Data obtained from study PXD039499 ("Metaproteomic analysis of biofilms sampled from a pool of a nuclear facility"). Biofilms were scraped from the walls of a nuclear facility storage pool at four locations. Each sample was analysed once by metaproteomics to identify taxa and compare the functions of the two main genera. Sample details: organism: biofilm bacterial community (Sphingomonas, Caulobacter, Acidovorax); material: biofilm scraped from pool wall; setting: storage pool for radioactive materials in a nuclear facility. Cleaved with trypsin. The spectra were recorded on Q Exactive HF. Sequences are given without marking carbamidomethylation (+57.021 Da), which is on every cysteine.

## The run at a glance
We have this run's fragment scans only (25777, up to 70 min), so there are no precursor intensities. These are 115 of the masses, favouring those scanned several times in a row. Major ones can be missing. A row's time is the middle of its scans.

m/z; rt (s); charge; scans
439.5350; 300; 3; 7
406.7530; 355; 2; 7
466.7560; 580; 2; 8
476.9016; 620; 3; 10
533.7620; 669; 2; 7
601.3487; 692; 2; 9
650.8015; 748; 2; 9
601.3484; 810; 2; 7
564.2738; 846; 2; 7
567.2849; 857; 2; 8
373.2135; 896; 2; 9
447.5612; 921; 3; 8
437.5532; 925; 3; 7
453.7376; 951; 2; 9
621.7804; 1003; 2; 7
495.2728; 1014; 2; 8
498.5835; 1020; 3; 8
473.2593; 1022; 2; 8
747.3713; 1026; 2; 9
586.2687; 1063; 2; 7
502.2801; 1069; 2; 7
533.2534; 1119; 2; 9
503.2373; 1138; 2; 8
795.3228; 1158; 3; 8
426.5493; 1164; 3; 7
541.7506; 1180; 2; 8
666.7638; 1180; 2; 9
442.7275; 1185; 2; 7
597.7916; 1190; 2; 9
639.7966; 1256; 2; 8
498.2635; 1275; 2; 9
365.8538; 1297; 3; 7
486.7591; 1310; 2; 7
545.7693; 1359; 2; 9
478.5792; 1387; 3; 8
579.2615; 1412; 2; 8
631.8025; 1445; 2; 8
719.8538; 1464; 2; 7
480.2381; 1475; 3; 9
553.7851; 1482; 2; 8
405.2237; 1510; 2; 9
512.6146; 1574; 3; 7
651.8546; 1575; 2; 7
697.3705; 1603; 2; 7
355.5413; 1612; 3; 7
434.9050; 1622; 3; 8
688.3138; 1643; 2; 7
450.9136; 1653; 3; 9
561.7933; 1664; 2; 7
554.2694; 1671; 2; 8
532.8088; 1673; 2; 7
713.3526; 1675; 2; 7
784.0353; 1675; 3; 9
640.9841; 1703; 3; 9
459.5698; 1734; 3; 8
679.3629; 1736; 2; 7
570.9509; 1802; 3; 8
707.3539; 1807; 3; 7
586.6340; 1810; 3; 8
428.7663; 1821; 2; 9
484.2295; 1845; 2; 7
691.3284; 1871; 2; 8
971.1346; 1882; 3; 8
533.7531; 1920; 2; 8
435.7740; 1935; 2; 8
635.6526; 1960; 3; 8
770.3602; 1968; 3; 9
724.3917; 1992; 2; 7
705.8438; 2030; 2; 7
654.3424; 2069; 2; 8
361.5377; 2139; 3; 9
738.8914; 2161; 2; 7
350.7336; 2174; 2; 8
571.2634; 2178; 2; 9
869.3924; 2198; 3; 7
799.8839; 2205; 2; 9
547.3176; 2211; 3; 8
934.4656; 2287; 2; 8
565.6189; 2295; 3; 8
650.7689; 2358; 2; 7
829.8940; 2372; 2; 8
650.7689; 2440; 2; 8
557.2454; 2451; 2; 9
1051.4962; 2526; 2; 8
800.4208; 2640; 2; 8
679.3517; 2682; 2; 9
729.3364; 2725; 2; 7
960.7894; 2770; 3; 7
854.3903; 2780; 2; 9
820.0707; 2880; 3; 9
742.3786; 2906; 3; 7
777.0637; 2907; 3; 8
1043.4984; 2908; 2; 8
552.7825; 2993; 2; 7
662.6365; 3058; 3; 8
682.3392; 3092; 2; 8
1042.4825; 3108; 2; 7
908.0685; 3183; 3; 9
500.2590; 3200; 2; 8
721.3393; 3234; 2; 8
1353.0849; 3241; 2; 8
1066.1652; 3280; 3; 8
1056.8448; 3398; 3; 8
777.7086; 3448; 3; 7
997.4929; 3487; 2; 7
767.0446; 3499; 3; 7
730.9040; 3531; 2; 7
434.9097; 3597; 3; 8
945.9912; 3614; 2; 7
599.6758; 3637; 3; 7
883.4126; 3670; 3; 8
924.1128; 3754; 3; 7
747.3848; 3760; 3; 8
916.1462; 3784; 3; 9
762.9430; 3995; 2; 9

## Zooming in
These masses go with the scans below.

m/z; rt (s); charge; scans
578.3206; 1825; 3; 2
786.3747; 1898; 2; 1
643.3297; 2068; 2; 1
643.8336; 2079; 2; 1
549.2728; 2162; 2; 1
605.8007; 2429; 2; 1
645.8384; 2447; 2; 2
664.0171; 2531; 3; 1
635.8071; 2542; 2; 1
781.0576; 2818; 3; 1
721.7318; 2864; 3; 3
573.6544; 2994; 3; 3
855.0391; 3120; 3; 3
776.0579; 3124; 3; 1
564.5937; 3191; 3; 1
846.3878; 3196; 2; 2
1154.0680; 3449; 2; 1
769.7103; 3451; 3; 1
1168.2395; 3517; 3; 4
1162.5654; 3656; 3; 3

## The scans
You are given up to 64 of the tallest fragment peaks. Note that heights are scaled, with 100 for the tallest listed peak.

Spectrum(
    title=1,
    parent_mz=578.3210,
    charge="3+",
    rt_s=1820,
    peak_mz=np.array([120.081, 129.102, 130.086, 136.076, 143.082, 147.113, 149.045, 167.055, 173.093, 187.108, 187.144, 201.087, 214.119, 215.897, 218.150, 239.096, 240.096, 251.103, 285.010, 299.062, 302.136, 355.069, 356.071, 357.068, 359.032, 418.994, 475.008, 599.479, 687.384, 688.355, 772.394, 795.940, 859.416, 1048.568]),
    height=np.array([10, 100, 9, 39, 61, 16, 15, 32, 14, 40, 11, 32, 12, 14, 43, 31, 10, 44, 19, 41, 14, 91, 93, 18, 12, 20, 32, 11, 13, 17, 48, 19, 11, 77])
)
Best candidate: AAAETLKPVYDKLDAK (90%)
Peak identities: 129.102 is y1-H2O, 1048.568 is y9, 143.082 is b2, 218.150 is y2, 136.076 is immonium Y, 795.940 is y14++, 147.113 is y1, 302.136 is int. AET, 687.384 is y12-NH3++, 214.119 is b3, 130.086 is y1-NH3

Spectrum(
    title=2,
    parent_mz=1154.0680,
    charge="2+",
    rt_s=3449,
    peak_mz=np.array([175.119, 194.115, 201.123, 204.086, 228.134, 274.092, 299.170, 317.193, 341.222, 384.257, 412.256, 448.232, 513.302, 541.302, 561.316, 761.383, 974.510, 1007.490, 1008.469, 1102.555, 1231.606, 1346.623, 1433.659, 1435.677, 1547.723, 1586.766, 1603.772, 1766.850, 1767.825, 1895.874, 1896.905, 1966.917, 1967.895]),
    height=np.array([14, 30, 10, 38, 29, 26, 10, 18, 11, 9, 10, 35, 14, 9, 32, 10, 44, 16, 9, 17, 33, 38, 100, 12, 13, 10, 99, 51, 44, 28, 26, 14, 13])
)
Best candidate: GGILAEYGLSDEQGNEIIMAAR (99%)
Peak identities: 1433.659 is y13, 1603.772 is y15, 1766.850 is y16, 974.510 is y9, 1346.623 is y12, 448.232 is y4, 1231.606 is y11, 561.316 is y5, 228.134 is b3, 1895.874 is y17, 317.193 is y3, 1102.555 is y10, 1966.917 is y18, 175.119 is y1, 513.302 is a6, 341.222 is b4, 761.383 is b8, 201.123 is int. LS, 1586.766 is y15-NH3, 412.256 is b5, 541.302 is b6

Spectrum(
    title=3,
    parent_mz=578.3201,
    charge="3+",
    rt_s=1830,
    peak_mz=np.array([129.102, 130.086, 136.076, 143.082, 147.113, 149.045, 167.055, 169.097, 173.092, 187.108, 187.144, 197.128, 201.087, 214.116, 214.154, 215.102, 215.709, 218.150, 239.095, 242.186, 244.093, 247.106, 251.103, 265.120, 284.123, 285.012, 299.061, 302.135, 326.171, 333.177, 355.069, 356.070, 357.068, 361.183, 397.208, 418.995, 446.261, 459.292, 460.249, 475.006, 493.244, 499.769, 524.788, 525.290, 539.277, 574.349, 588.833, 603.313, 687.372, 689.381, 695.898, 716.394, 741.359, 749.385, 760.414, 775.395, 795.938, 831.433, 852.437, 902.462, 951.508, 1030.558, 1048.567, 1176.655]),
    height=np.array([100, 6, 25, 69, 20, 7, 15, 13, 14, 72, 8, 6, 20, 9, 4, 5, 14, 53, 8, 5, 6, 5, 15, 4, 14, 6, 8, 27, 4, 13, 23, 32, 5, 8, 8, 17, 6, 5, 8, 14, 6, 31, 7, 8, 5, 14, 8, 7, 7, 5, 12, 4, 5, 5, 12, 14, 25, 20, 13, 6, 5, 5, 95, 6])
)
Same precursor as scan 1 and at about the same time. Shared peaks include scan 1's b2, b3, y1, y2, y9 and y14++.
Best candidate: AAAETLKPVYDKLDAK (99%)
Peak identities: 129.102 is y1-H2O, 1048.567 is y9, 143.082 is b2, 218.150 is y2, 302.135 is int. AET, 795.938 is y14++, 136.076 is immonium Y, 201.087 is int. AE, 147.113 is y1, 574.349 is y5, 173.092 is int. AE-CO, 284.123 is int. AET-H2O, 333.177 is y3, 852.437 is y7, 695.898 is y12++, 760.414 is y13++, 214.116 is b3, 588.833 is y10++, 525.290 is y9++ M+1, 524.788 is y9++, 603.313 is int. PVYDK, 197.128 is int. PV, 446.261 is y4, 130.086 is y1-NH3, 1176.655 is y10, 539.277 is b6-H2O, 951.508 is y8, 242.186 is int. LK, 689.381 is y6, 1030.558 is y9-H2O, 716.394 is int. PVYDKL

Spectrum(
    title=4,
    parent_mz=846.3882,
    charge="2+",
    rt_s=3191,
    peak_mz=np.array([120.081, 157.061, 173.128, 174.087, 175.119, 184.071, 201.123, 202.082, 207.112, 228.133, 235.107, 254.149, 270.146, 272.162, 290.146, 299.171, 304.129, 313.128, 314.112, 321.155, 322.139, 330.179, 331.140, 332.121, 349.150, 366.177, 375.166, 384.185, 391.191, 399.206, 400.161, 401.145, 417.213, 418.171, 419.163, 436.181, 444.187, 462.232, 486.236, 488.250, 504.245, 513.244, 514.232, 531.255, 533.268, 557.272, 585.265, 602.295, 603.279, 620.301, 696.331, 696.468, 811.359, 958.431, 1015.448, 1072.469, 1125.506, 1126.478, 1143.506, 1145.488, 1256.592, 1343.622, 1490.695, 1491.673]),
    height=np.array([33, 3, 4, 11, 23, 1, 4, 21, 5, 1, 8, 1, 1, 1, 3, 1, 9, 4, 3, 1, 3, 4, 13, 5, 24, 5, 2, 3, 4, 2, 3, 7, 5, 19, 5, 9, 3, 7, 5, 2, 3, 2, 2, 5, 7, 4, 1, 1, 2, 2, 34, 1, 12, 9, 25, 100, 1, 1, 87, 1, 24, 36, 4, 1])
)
Best candidate: NSFSLAGGFDYAATDR (99%)
Peak identities: 1072.469 is y10, 1143.506 is y11, 1343.622 is y13, 696.331 is y6, 120.081 is immonium F, 1015.448 is y9, 1256.592 is y12, 349.150 is b3, 175.119 is y1, 202.082 is b2, 418.171 is b4-H2O, 331.140 is b3-H2O, 811.359 is y7, 174.087 is a2, 436.181 is b4, 304.129 is int. SFS-H2O, 958.431 is y8, 235.107 is int. SF, 462.232 is y4, 533.268 is y5, 332.121 is b3-NH3, 207.112 is int. SF-CO, 531.255 is b5-H2O, 391.191 is y3, 1490.695 is y14, 201.123 is int. SL, 173.128 is int. SL-CO, 322.139 is int. SFS, 290.146 is y2, 603.279 is b6-NH3, 620.301 is b6, 184.071 is b2-H2O, 299.171 is int. LAGG, 272.162 is int. SLA, 321.155 is a3, 1125.506 is y11-H2O, 1126.478 is y11-NH3, 602.295 is b6-H2O, 254.149 is int. SLA-H2O

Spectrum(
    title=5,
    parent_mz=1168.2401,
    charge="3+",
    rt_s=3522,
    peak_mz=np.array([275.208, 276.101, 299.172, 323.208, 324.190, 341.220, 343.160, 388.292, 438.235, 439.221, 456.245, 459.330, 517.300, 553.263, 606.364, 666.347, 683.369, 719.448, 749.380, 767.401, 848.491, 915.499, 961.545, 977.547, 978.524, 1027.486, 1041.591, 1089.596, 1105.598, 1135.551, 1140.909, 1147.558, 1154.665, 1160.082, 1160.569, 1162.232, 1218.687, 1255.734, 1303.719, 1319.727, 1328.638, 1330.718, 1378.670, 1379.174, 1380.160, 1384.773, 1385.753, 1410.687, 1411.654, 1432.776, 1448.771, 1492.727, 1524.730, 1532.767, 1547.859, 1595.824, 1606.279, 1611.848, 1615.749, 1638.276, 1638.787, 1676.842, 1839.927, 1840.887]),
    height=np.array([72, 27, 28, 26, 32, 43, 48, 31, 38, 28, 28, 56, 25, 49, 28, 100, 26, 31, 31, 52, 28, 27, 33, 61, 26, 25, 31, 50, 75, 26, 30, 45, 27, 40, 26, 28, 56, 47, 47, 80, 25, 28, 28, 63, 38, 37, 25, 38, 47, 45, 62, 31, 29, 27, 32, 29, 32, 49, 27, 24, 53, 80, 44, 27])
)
Best candidate: QVLDNLTM[Oxidation]EKSDLEMQYETLQEELM[Oxidation]ALKK (55%); QVLDNLTMEKSDLEM[Oxidation]QYETLQEELM[Oxidation]ALKK (40%)
Peak identities, taking the likeliest candidate: 666.347 is b6-NH3, 1319.727 is y11, 1105.598 is y9, 275.208 is y2, 1379.174 is y23-CH4SO++ M+1, 1448.771 is y12, 977.547 is y8, 459.330 is y4, 1218.687 is y10, 1638.787 is y27++ M+1, 767.401 is b7-NH3, 1611.848 is y13, 553.263 is b5-NH3, 343.160 is int. LDN, 1255.734 is y11-CH4SO, 341.220 is b3, 1410.687 is y23++, 438.235 is b4-H2O, 1384.773 is y12-CH4SO, 324.190 is b3-NH3, 388.292 is y3, 719.448 is y6, 1041.591 is y9-CH4SO, 1162.232 is prec-H2O+++, 456.245 is b4, 606.364 is y5, 439.221 is b4-NH3, 1378.670 is y23-CH4SO++, 848.491 is y7, 1615.749 is b14-NH3, 323.208 is b3-H2O, 683.369 is b6, 1638.276 is y27++

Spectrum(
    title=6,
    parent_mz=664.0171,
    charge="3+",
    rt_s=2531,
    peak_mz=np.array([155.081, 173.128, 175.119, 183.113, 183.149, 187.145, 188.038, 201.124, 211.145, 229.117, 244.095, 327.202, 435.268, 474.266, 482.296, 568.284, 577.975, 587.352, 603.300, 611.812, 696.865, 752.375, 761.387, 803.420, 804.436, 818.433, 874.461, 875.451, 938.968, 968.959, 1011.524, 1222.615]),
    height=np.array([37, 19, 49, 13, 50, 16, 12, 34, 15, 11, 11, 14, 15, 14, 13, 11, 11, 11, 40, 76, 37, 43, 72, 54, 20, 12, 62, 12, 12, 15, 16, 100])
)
Best candidate: LSGPIEGLPNHASELAVER with an M+1 precursor (99%)
Peak identities: 1222.615 is y11, 611.812 is y11++, 761.387 is y14++, 874.461 is y8, 803.420 is y7, 183.149 is int. PI-CO, 175.119 is y1, 752.375 is y14-H2O++, 603.300 is y11-NH3++, 696.865 is y13++, 155.081 is int. GP, 201.124 is b2, 173.128 is a2, 1011.524 is y9, 211.145 is int. PI, 474.266 is y4, 183.113 is b2-H2O, 229.117 is int. VE, 587.352 is y5, 577.975 is y16+++

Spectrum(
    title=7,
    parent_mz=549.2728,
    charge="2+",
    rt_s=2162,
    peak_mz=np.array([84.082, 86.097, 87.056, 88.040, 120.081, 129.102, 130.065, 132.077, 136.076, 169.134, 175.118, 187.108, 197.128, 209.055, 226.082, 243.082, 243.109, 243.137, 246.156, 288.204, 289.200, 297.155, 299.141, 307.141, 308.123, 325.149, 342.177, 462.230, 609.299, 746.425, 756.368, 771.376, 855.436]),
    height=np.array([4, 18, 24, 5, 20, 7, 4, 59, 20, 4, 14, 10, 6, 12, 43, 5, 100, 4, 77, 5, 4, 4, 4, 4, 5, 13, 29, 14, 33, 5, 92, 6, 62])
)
Best candidate: NQVFFTDAR (99%)
Peak identities: 243.109 is b2, 756.368 is y6, 246.156 is y2, 855.436 is y7, 226.082 is b2-NH3, 609.299 is y5, 342.177 is b3, 87.056 is a1, 120.081 is immonium F, 175.118 is y1, 462.230 is y4, 325.149 is b3-NH3, 88.040 is immonium D

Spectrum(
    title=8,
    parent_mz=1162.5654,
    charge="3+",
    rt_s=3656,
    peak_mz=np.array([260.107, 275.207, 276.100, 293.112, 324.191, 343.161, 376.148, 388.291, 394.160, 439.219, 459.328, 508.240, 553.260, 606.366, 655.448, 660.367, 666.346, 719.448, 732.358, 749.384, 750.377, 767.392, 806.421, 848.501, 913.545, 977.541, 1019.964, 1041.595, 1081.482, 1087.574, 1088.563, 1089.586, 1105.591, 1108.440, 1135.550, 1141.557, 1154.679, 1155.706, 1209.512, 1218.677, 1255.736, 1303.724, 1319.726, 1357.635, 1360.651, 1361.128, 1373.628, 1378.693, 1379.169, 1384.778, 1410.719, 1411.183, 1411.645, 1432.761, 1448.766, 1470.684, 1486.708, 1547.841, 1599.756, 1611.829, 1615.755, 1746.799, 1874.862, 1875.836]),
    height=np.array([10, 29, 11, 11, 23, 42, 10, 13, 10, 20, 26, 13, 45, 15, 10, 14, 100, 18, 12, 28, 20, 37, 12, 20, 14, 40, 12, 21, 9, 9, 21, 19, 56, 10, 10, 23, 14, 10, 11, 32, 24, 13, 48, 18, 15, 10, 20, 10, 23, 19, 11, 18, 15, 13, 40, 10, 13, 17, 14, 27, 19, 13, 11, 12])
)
Best candidate: [Gln->pyro-Glu]-QVLDNLTM[Oxidation]EKSDLEMQYETLQEELM[Oxidation]ALKK (75%); [Gln->pyro-Glu]-QVLDNLTMEKSDLEM[Oxidation]QYETLQEELM[Oxidation]ALKK (25%)
Peak identities, taking the likeliest candidate: 666.346 is b6, 1105.591 is y9, 1319.726 is y11, 553.260 is b5, 343.161 is int. LDN, 1448.766 is y12, 977.541 is y8, 767.392 is b7, 1218.677 is y10, 275.207 is y2, 749.384 is b7-H2O, 1611.829 is y13, 459.328 is y4, 324.191 is b3, 1041.595 is y9-CH4SO, 1088.563 is y9-NH3, 1373.628 is b12, 439.219 is b4, 1615.755 is b14, 719.448 is y6, 1547.841 is y13-CH4SO, 606.366 is y5, 1154.679 is y10-CH4SO, 660.367 is y11++, 388.291 is y3, 1486.708 is b13, 1746.799 is b15, 806.421 is y13++, 1874.862 is b16, 293.112 is int. YE, 655.448 is y6-CH4SO, 260.107 is int. MQ, 376.148 is int. YET-H2O, 394.160 is int. YET, 1087.574 is y9-H2O

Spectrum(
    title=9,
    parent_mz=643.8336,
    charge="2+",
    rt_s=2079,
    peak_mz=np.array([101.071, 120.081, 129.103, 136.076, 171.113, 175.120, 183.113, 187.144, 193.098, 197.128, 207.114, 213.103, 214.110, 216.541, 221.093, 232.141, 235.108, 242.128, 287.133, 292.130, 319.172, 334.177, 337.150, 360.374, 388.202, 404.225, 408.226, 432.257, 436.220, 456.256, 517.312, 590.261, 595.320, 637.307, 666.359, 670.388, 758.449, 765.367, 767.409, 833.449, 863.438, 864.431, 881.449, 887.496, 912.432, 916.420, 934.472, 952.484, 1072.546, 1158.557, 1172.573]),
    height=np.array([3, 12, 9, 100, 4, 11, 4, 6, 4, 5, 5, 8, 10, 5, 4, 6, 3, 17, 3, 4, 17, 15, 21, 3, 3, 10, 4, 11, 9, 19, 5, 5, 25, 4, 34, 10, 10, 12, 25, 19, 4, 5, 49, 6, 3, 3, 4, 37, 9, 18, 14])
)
Best candidate: LGYANTAYISGR with an M+1 precursor (99%)
Peak identities: 136.076 is immonium Y, 881.449 is y8, 952.484 is y9, 666.359 is y6, 767.409 is y7, 595.320 is y5, 319.172 is y3, 334.177 is b3, 1172.573 is y11, 175.120 is y1, 432.257 is y4, 232.141 is y2, 864.431 is y8-NH3, 207.114 is int. YA-CO, 863.438 is y8-H2O, 292.130 is int. GYA, 193.098 is int. GY-CO, 934.472 is y9-H2O, 221.093 is int. GY, 171.113 is b2, 235.108 is int. YA, 287.133 is int. ANT

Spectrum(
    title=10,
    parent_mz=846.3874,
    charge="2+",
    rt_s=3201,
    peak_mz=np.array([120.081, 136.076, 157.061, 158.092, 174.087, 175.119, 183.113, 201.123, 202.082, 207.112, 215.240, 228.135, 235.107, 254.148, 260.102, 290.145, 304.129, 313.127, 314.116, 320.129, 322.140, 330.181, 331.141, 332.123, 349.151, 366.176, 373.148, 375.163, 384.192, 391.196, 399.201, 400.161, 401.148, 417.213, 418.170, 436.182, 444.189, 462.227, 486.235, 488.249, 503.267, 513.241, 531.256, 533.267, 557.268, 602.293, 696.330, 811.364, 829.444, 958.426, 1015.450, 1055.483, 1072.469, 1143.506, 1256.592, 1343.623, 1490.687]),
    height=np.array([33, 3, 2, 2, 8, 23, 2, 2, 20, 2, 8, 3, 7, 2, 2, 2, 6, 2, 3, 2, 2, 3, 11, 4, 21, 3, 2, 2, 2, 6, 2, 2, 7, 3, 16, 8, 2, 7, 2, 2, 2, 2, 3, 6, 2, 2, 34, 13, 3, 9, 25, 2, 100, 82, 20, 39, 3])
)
Same precursor as scan 4 and at about the same time. The peaks in common include that scan's y7, y8, y9, y10, y11, y12, y13 and y14.
Best candidate: NSFSLAGGFDYAATDR (99%)
Peak identities: 1072.469 is y10, 1143.506 is y11, 1343.623 is y13, 696.330 is y6, 120.081 is immonium F, 1015.450 is y9, 175.119 is y1, 349.151 is b3, 1256.592 is y12, 202.082 is b2, 418.170 is b4-H2O, 811.364 is y7, 331.141 is b3-H2O, 958.426 is y8, 174.087 is a2, 436.182 is b4, 235.107 is int. SF, 462.227 is y4, 391.196 is y3, 533.267 is y5, 304.129 is int. SFS-H2O, 332.123 is b3-NH3, 531.256 is b5-H2O, 1490.687 is y14, 136.076 is immonium Y, 201.123 is int. SL, 602.293 is b6-H2O, 290.145 is y2, 158.092 is y1-NH3, 183.113 is int. SL-H2O, 322.140 is int. SFS, 207.112 is int. SF-CO

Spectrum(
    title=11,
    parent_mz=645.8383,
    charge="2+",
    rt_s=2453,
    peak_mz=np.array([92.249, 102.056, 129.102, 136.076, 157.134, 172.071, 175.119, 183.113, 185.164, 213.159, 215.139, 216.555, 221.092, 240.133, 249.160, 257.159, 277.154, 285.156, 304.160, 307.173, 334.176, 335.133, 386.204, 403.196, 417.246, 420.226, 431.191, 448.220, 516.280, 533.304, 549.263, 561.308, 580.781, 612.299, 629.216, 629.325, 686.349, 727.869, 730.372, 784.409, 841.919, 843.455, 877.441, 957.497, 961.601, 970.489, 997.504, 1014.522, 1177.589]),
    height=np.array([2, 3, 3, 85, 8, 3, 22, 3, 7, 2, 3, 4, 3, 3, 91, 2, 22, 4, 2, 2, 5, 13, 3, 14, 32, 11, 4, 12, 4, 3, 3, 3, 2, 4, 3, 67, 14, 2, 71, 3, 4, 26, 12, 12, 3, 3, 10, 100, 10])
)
Best candidate: LYGNITPDIER (99%)
Peak identities: 1014.522 is y9, 249.160 is a2, 136.076 is immonium Y, 730.372 is y6, 629.325 is y5, 417.246 is y3, 843.455 is y7, 277.154 is b2, 175.119 is y1, 335.133 is int. YGN, 448.220 is b4, 957.497 is y8, 420.226 is a4, 1177.589 is y10, 997.504 is y9-NH3, 334.176 is b3, 612.299 is y5-NH3, 431.191 is b4-NH3, 285.156 is int. GNI, 172.071 is int. GN, 386.204 is int. GNIT, 970.489 is b9-NH3, 561.308 is b5, 102.056 is immonium E, 221.092 is int. YG, 215.139 is int. IT, 580.781 is y10-NH3++, 304.160 is y2

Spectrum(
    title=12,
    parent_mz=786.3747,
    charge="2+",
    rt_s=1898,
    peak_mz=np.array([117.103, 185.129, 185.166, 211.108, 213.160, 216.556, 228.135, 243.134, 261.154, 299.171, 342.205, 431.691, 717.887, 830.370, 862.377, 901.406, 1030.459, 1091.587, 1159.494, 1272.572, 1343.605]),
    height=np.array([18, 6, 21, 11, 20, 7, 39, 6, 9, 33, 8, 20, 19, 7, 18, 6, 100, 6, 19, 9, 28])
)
Best candidate: VIEEAPAPGMDDATR (90%)
Peak identities: 1030.459 is y10, 185.166 is a2, 213.160 is b2, 431.691 is y8++, 862.377 is y8, 342.205 is b3, 243.134 is int. IE

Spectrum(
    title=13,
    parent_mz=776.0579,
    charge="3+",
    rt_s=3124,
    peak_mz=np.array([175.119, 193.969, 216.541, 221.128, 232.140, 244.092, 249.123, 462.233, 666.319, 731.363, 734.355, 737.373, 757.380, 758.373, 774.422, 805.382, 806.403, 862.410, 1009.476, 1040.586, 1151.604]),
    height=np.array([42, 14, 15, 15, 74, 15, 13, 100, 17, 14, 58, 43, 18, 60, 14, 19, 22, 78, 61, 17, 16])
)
Best candidate: DQTKPVTLNATFFGAGTNPMSK with an M+1 precursor (90%)
Peak identities: 462.233 is y4, 862.410 is y9, 1009.476 is y10, 734.355 is y7, 805.382 is y8, 1151.604 is b11-H2O, 244.092 is b2, 221.128 is int. TF-CO, 249.123 is int. TF

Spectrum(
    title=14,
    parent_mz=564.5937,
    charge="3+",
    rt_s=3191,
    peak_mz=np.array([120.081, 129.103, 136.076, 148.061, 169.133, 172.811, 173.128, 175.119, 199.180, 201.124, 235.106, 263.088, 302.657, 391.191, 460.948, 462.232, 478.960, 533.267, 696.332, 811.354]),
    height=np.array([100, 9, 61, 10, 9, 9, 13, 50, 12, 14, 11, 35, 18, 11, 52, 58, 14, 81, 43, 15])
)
The same neutral mass as scan 10, at another charge and at about the same time. Recurring here: scan 10's y1, y3, y4, y5, y6 and y7.
Best candidate: NSFSLAGGFDYAATDR (90%)
Peak identities: 120.081 is immonium F, 533.267 is y5, 136.076 is immonium Y, 462.232 is y4, 175.119 is y1, 696.332 is y6, 811.354 is y7, 201.124 is int. SL, 173.128 is int. SL-CO, 235.106 is int. SF, 391.191 is y3

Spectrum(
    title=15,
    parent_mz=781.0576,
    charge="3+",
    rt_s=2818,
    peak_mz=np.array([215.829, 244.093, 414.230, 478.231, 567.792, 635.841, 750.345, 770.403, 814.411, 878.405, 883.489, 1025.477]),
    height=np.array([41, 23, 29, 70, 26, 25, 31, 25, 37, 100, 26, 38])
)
Best candidate: DQTKPVTLNATFFGAGTNPM[Oxidation]SK (90%)
Peak identities: 878.405 is y9, 478.231 is y4, 1025.477 is y10, 814.411 is y9-CH4SO, 750.345 is y7, 883.489 is b8, 770.403 is b7, 244.093 is b2

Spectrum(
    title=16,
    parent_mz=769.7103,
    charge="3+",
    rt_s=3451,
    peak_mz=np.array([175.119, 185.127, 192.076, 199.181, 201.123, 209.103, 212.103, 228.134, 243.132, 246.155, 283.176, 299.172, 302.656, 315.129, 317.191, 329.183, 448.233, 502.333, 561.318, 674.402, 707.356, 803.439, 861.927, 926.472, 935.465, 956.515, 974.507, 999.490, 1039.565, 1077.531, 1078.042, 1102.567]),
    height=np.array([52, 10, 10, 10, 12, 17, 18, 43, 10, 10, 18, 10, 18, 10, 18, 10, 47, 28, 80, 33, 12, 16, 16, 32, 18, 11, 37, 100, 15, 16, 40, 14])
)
Same neutral mass as scan 2, in a different charge state and at about the same time. Recurring here: that scan's b3, y1, y3, y4, y5, y9 and y10.
Best candidate: GGILAEYGLSDEQGNEIIMAAR (90%)
Peak identities: 561.318 is y5, 175.119 is y1, 448.233 is y4, 228.134 is b3, 974.507 is y9, 674.402 is y6, 317.191 is y3, 803.439 is y7, 1102.567 is y10, 201.123 is int. LS, 246.155 is y2, 315.129 is int. EQG, 243.132 is int. EI, 185.127 is int. LA

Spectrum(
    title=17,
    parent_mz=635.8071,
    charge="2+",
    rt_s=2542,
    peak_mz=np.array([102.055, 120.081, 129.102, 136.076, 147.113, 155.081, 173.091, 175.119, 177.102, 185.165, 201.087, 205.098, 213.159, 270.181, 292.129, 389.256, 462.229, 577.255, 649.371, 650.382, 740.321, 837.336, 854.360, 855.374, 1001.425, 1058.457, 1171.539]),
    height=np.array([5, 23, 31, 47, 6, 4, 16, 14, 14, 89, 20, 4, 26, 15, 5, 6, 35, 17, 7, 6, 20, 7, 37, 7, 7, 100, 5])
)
Best candidate: VLGFNYDTGER (99%)
Peak identities: 1058.457 is y9, 185.165 is a2, 136.076 is immonium Y, 854.360 is y7, 462.229 is y4, 213.159 is b2, 120.081 is immonium F, 740.321 is y6, 577.255 is y5, 270.181 is b3, 177.102 is int. GF-CO, 175.119 is y1, 1001.425 is y8, 837.336 is y7-NH3, 102.055 is immonium E, 1171.539 is y10, 205.098 is int. GF

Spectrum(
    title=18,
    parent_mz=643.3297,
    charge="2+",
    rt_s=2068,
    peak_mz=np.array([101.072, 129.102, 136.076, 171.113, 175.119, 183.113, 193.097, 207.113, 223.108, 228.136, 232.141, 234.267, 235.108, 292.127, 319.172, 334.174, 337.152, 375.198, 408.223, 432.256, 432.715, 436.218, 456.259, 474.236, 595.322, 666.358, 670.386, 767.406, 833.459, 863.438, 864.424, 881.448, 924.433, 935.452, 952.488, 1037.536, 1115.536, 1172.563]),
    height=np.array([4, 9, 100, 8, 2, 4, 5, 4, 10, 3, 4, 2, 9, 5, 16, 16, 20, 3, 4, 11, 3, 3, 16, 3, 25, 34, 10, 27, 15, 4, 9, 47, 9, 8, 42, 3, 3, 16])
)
Best candidate: LGYANTAYISGR (99%)
Peak identities: 136.076 is immonium Y, 881.448 is y8, 952.488 is y9, 666.358 is y6, 767.406 is y7, 595.322 is y5, 1172.563 is y11, 319.172 is y3, 334.174 is b3, 432.256 is y4, 864.424 is y8-NH3, 235.108 is int. YA, 935.452 is y9-NH3, 171.113 is b2, 292.127 is int. GYA, 863.438 is y8-H2O, 207.113 is int. YA-CO, 232.141 is y2, 1115.536 is y10, 375.198 is y7-H2O++, 432.715 is y8-NH3++, 175.119 is y1

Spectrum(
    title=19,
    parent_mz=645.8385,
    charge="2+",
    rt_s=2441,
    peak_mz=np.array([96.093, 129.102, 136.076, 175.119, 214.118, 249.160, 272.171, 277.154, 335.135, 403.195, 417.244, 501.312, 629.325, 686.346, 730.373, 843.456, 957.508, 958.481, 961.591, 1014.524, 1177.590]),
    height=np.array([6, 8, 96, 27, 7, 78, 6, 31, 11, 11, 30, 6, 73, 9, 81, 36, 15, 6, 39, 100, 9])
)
The same precursor as scan 11 and at about the same time. Recurring here: scan 11's y1, y3, y5, y6, y7, y8, y9 and y10.
Best candidate: LYGNITPDIER (99%)
Peak identities: 1014.524 is y9, 136.076 is immonium Y, 730.373 is y6, 249.160 is a2, 629.325 is y5, 843.456 is y7, 277.154 is b2, 417.244 is y3, 175.119 is y1, 957.508 is y8, 335.135 is int. YGN, 1177.590 is y10

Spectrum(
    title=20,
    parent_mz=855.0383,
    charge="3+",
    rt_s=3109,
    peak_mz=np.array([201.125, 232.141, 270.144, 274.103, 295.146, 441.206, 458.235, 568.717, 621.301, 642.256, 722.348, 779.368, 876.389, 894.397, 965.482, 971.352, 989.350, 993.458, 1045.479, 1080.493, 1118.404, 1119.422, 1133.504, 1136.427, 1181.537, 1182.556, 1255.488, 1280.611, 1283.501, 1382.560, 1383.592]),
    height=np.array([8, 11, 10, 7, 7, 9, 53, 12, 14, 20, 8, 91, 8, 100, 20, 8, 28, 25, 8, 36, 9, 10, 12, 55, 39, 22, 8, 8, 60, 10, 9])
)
Best candidate: ESQDHNYDFFVTSVDGTYPEGR (99%)
Peak identities: 894.397 is y8, 779.368 is y7, 1283.501 is b10, 1136.427 is b9, 458.235 is y4, 1181.537 is y11, 1080.493 is y10, 989.350 is b8, 993.458 is y9, 642.256 is b10++, 621.301 is y5, 568.717 is b9++, 232.141 is y2, 1119.422 is b9-NH3, 1382.560 is b11, 441.206 is y4-NH3, 1118.404 is b9-H2O, 876.389 is y8-H2O, 722.348 is y6, 201.125 is int. VT, 1280.611 is y12, 971.352 is b8-H2O, 295.146 is int. FF, 274.103 is int. DGT

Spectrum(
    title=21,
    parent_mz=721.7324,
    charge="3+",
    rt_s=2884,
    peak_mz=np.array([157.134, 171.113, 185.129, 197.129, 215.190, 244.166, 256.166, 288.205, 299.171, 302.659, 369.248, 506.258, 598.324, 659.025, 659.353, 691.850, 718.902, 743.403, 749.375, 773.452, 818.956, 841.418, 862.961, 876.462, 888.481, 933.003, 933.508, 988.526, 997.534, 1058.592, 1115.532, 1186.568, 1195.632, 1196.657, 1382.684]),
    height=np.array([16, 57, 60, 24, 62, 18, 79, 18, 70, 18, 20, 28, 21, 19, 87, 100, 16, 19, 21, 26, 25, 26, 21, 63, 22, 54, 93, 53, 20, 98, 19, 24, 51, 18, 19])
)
Best candidate: AVQIDAEKLHGIDEAITLAR (99%)
Peak identities: 1058.592 is y10, 933.508 is y17++ M+1, 299.171 is b3, 876.462 is y16++, 185.129 is int. AI, 171.113 is b2, 933.003 is y17++, 988.526 is y18-NH3++, 1195.632 is y11, 773.452 is y7, 818.956 is y15++, 888.481 is y8, 598.324 is b6, 157.134 is int. AI-CO, 718.902 is y13++

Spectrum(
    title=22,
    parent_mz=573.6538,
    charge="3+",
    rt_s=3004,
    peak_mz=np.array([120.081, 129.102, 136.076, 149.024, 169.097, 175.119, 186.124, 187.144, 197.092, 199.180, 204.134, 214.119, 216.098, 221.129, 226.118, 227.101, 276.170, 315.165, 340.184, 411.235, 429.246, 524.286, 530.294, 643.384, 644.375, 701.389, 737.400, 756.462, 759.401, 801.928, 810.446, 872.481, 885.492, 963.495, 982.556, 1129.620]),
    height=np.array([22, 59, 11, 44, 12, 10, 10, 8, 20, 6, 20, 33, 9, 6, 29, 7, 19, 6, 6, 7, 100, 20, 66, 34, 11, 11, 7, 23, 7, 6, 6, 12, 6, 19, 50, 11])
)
Best candidate: unassigned

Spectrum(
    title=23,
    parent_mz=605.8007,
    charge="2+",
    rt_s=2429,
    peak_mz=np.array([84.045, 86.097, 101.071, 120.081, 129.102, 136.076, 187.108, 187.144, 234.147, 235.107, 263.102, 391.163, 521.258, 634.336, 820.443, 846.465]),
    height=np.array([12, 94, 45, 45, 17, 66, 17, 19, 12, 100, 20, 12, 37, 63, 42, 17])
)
Best candidate: DFQSVIGTESK (99%)
Peak identities: 235.107 is a2, 86.097 is immonium L/I, 634.336 is y6, 120.081 is immonium F, 101.071 is immonium Q, 820.443 is y8, 521.258 is y5, 263.102 is b2, 187.108 is int. SV, 129.102 is y1-H2O, 234.147 is y2, 391.163 is b3, 84.045 is immonium E-H2O

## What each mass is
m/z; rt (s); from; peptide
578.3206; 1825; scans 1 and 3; AAAETLKPVYDKLDAK
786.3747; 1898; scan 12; VIEEAPAPGMDDATR
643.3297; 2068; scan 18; LGYANTAYISGR
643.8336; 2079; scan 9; LGYANTAYISGR with an M+1 precursor
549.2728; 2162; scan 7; NQVFFTDAR
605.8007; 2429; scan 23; DFQSVIGTESK
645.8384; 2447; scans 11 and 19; LYGNITPDIER
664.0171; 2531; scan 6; LSGPIEGLPNHASELAVER with an M+1 precursor
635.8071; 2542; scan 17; VLGFNYDTGER
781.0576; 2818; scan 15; DQTKPVTLNATFFGAGTNPM[Oxidation]SK
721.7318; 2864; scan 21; AVQIDAEKLHGIDEAITLAR
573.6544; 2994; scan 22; unknown
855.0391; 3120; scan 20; ESQDHNYDFFVTSVDGTYPEGR
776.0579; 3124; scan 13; DQTKPVTLNATFFGAGTNPMSK with an M+1 precursor
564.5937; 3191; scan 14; NSFSLAGGFDYAATDR
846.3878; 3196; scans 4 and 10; NSFSLAGGFDYAATDR
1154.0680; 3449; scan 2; GGILAEYGLSDEQGNEIIMAAR
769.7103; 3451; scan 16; GGILAEYGLSDEQGNEIIMAAR
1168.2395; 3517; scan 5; QVLDNLTM[Oxidation]EKSDLEMQYETLQEELM[Oxidation]ALKK (site uncertain)
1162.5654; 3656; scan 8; [Gln->pyro-Glu]-QVLDNLTM[Oxidation]EKSDLEMQYETLQEELM[Oxidation]ALKK (site uncertain)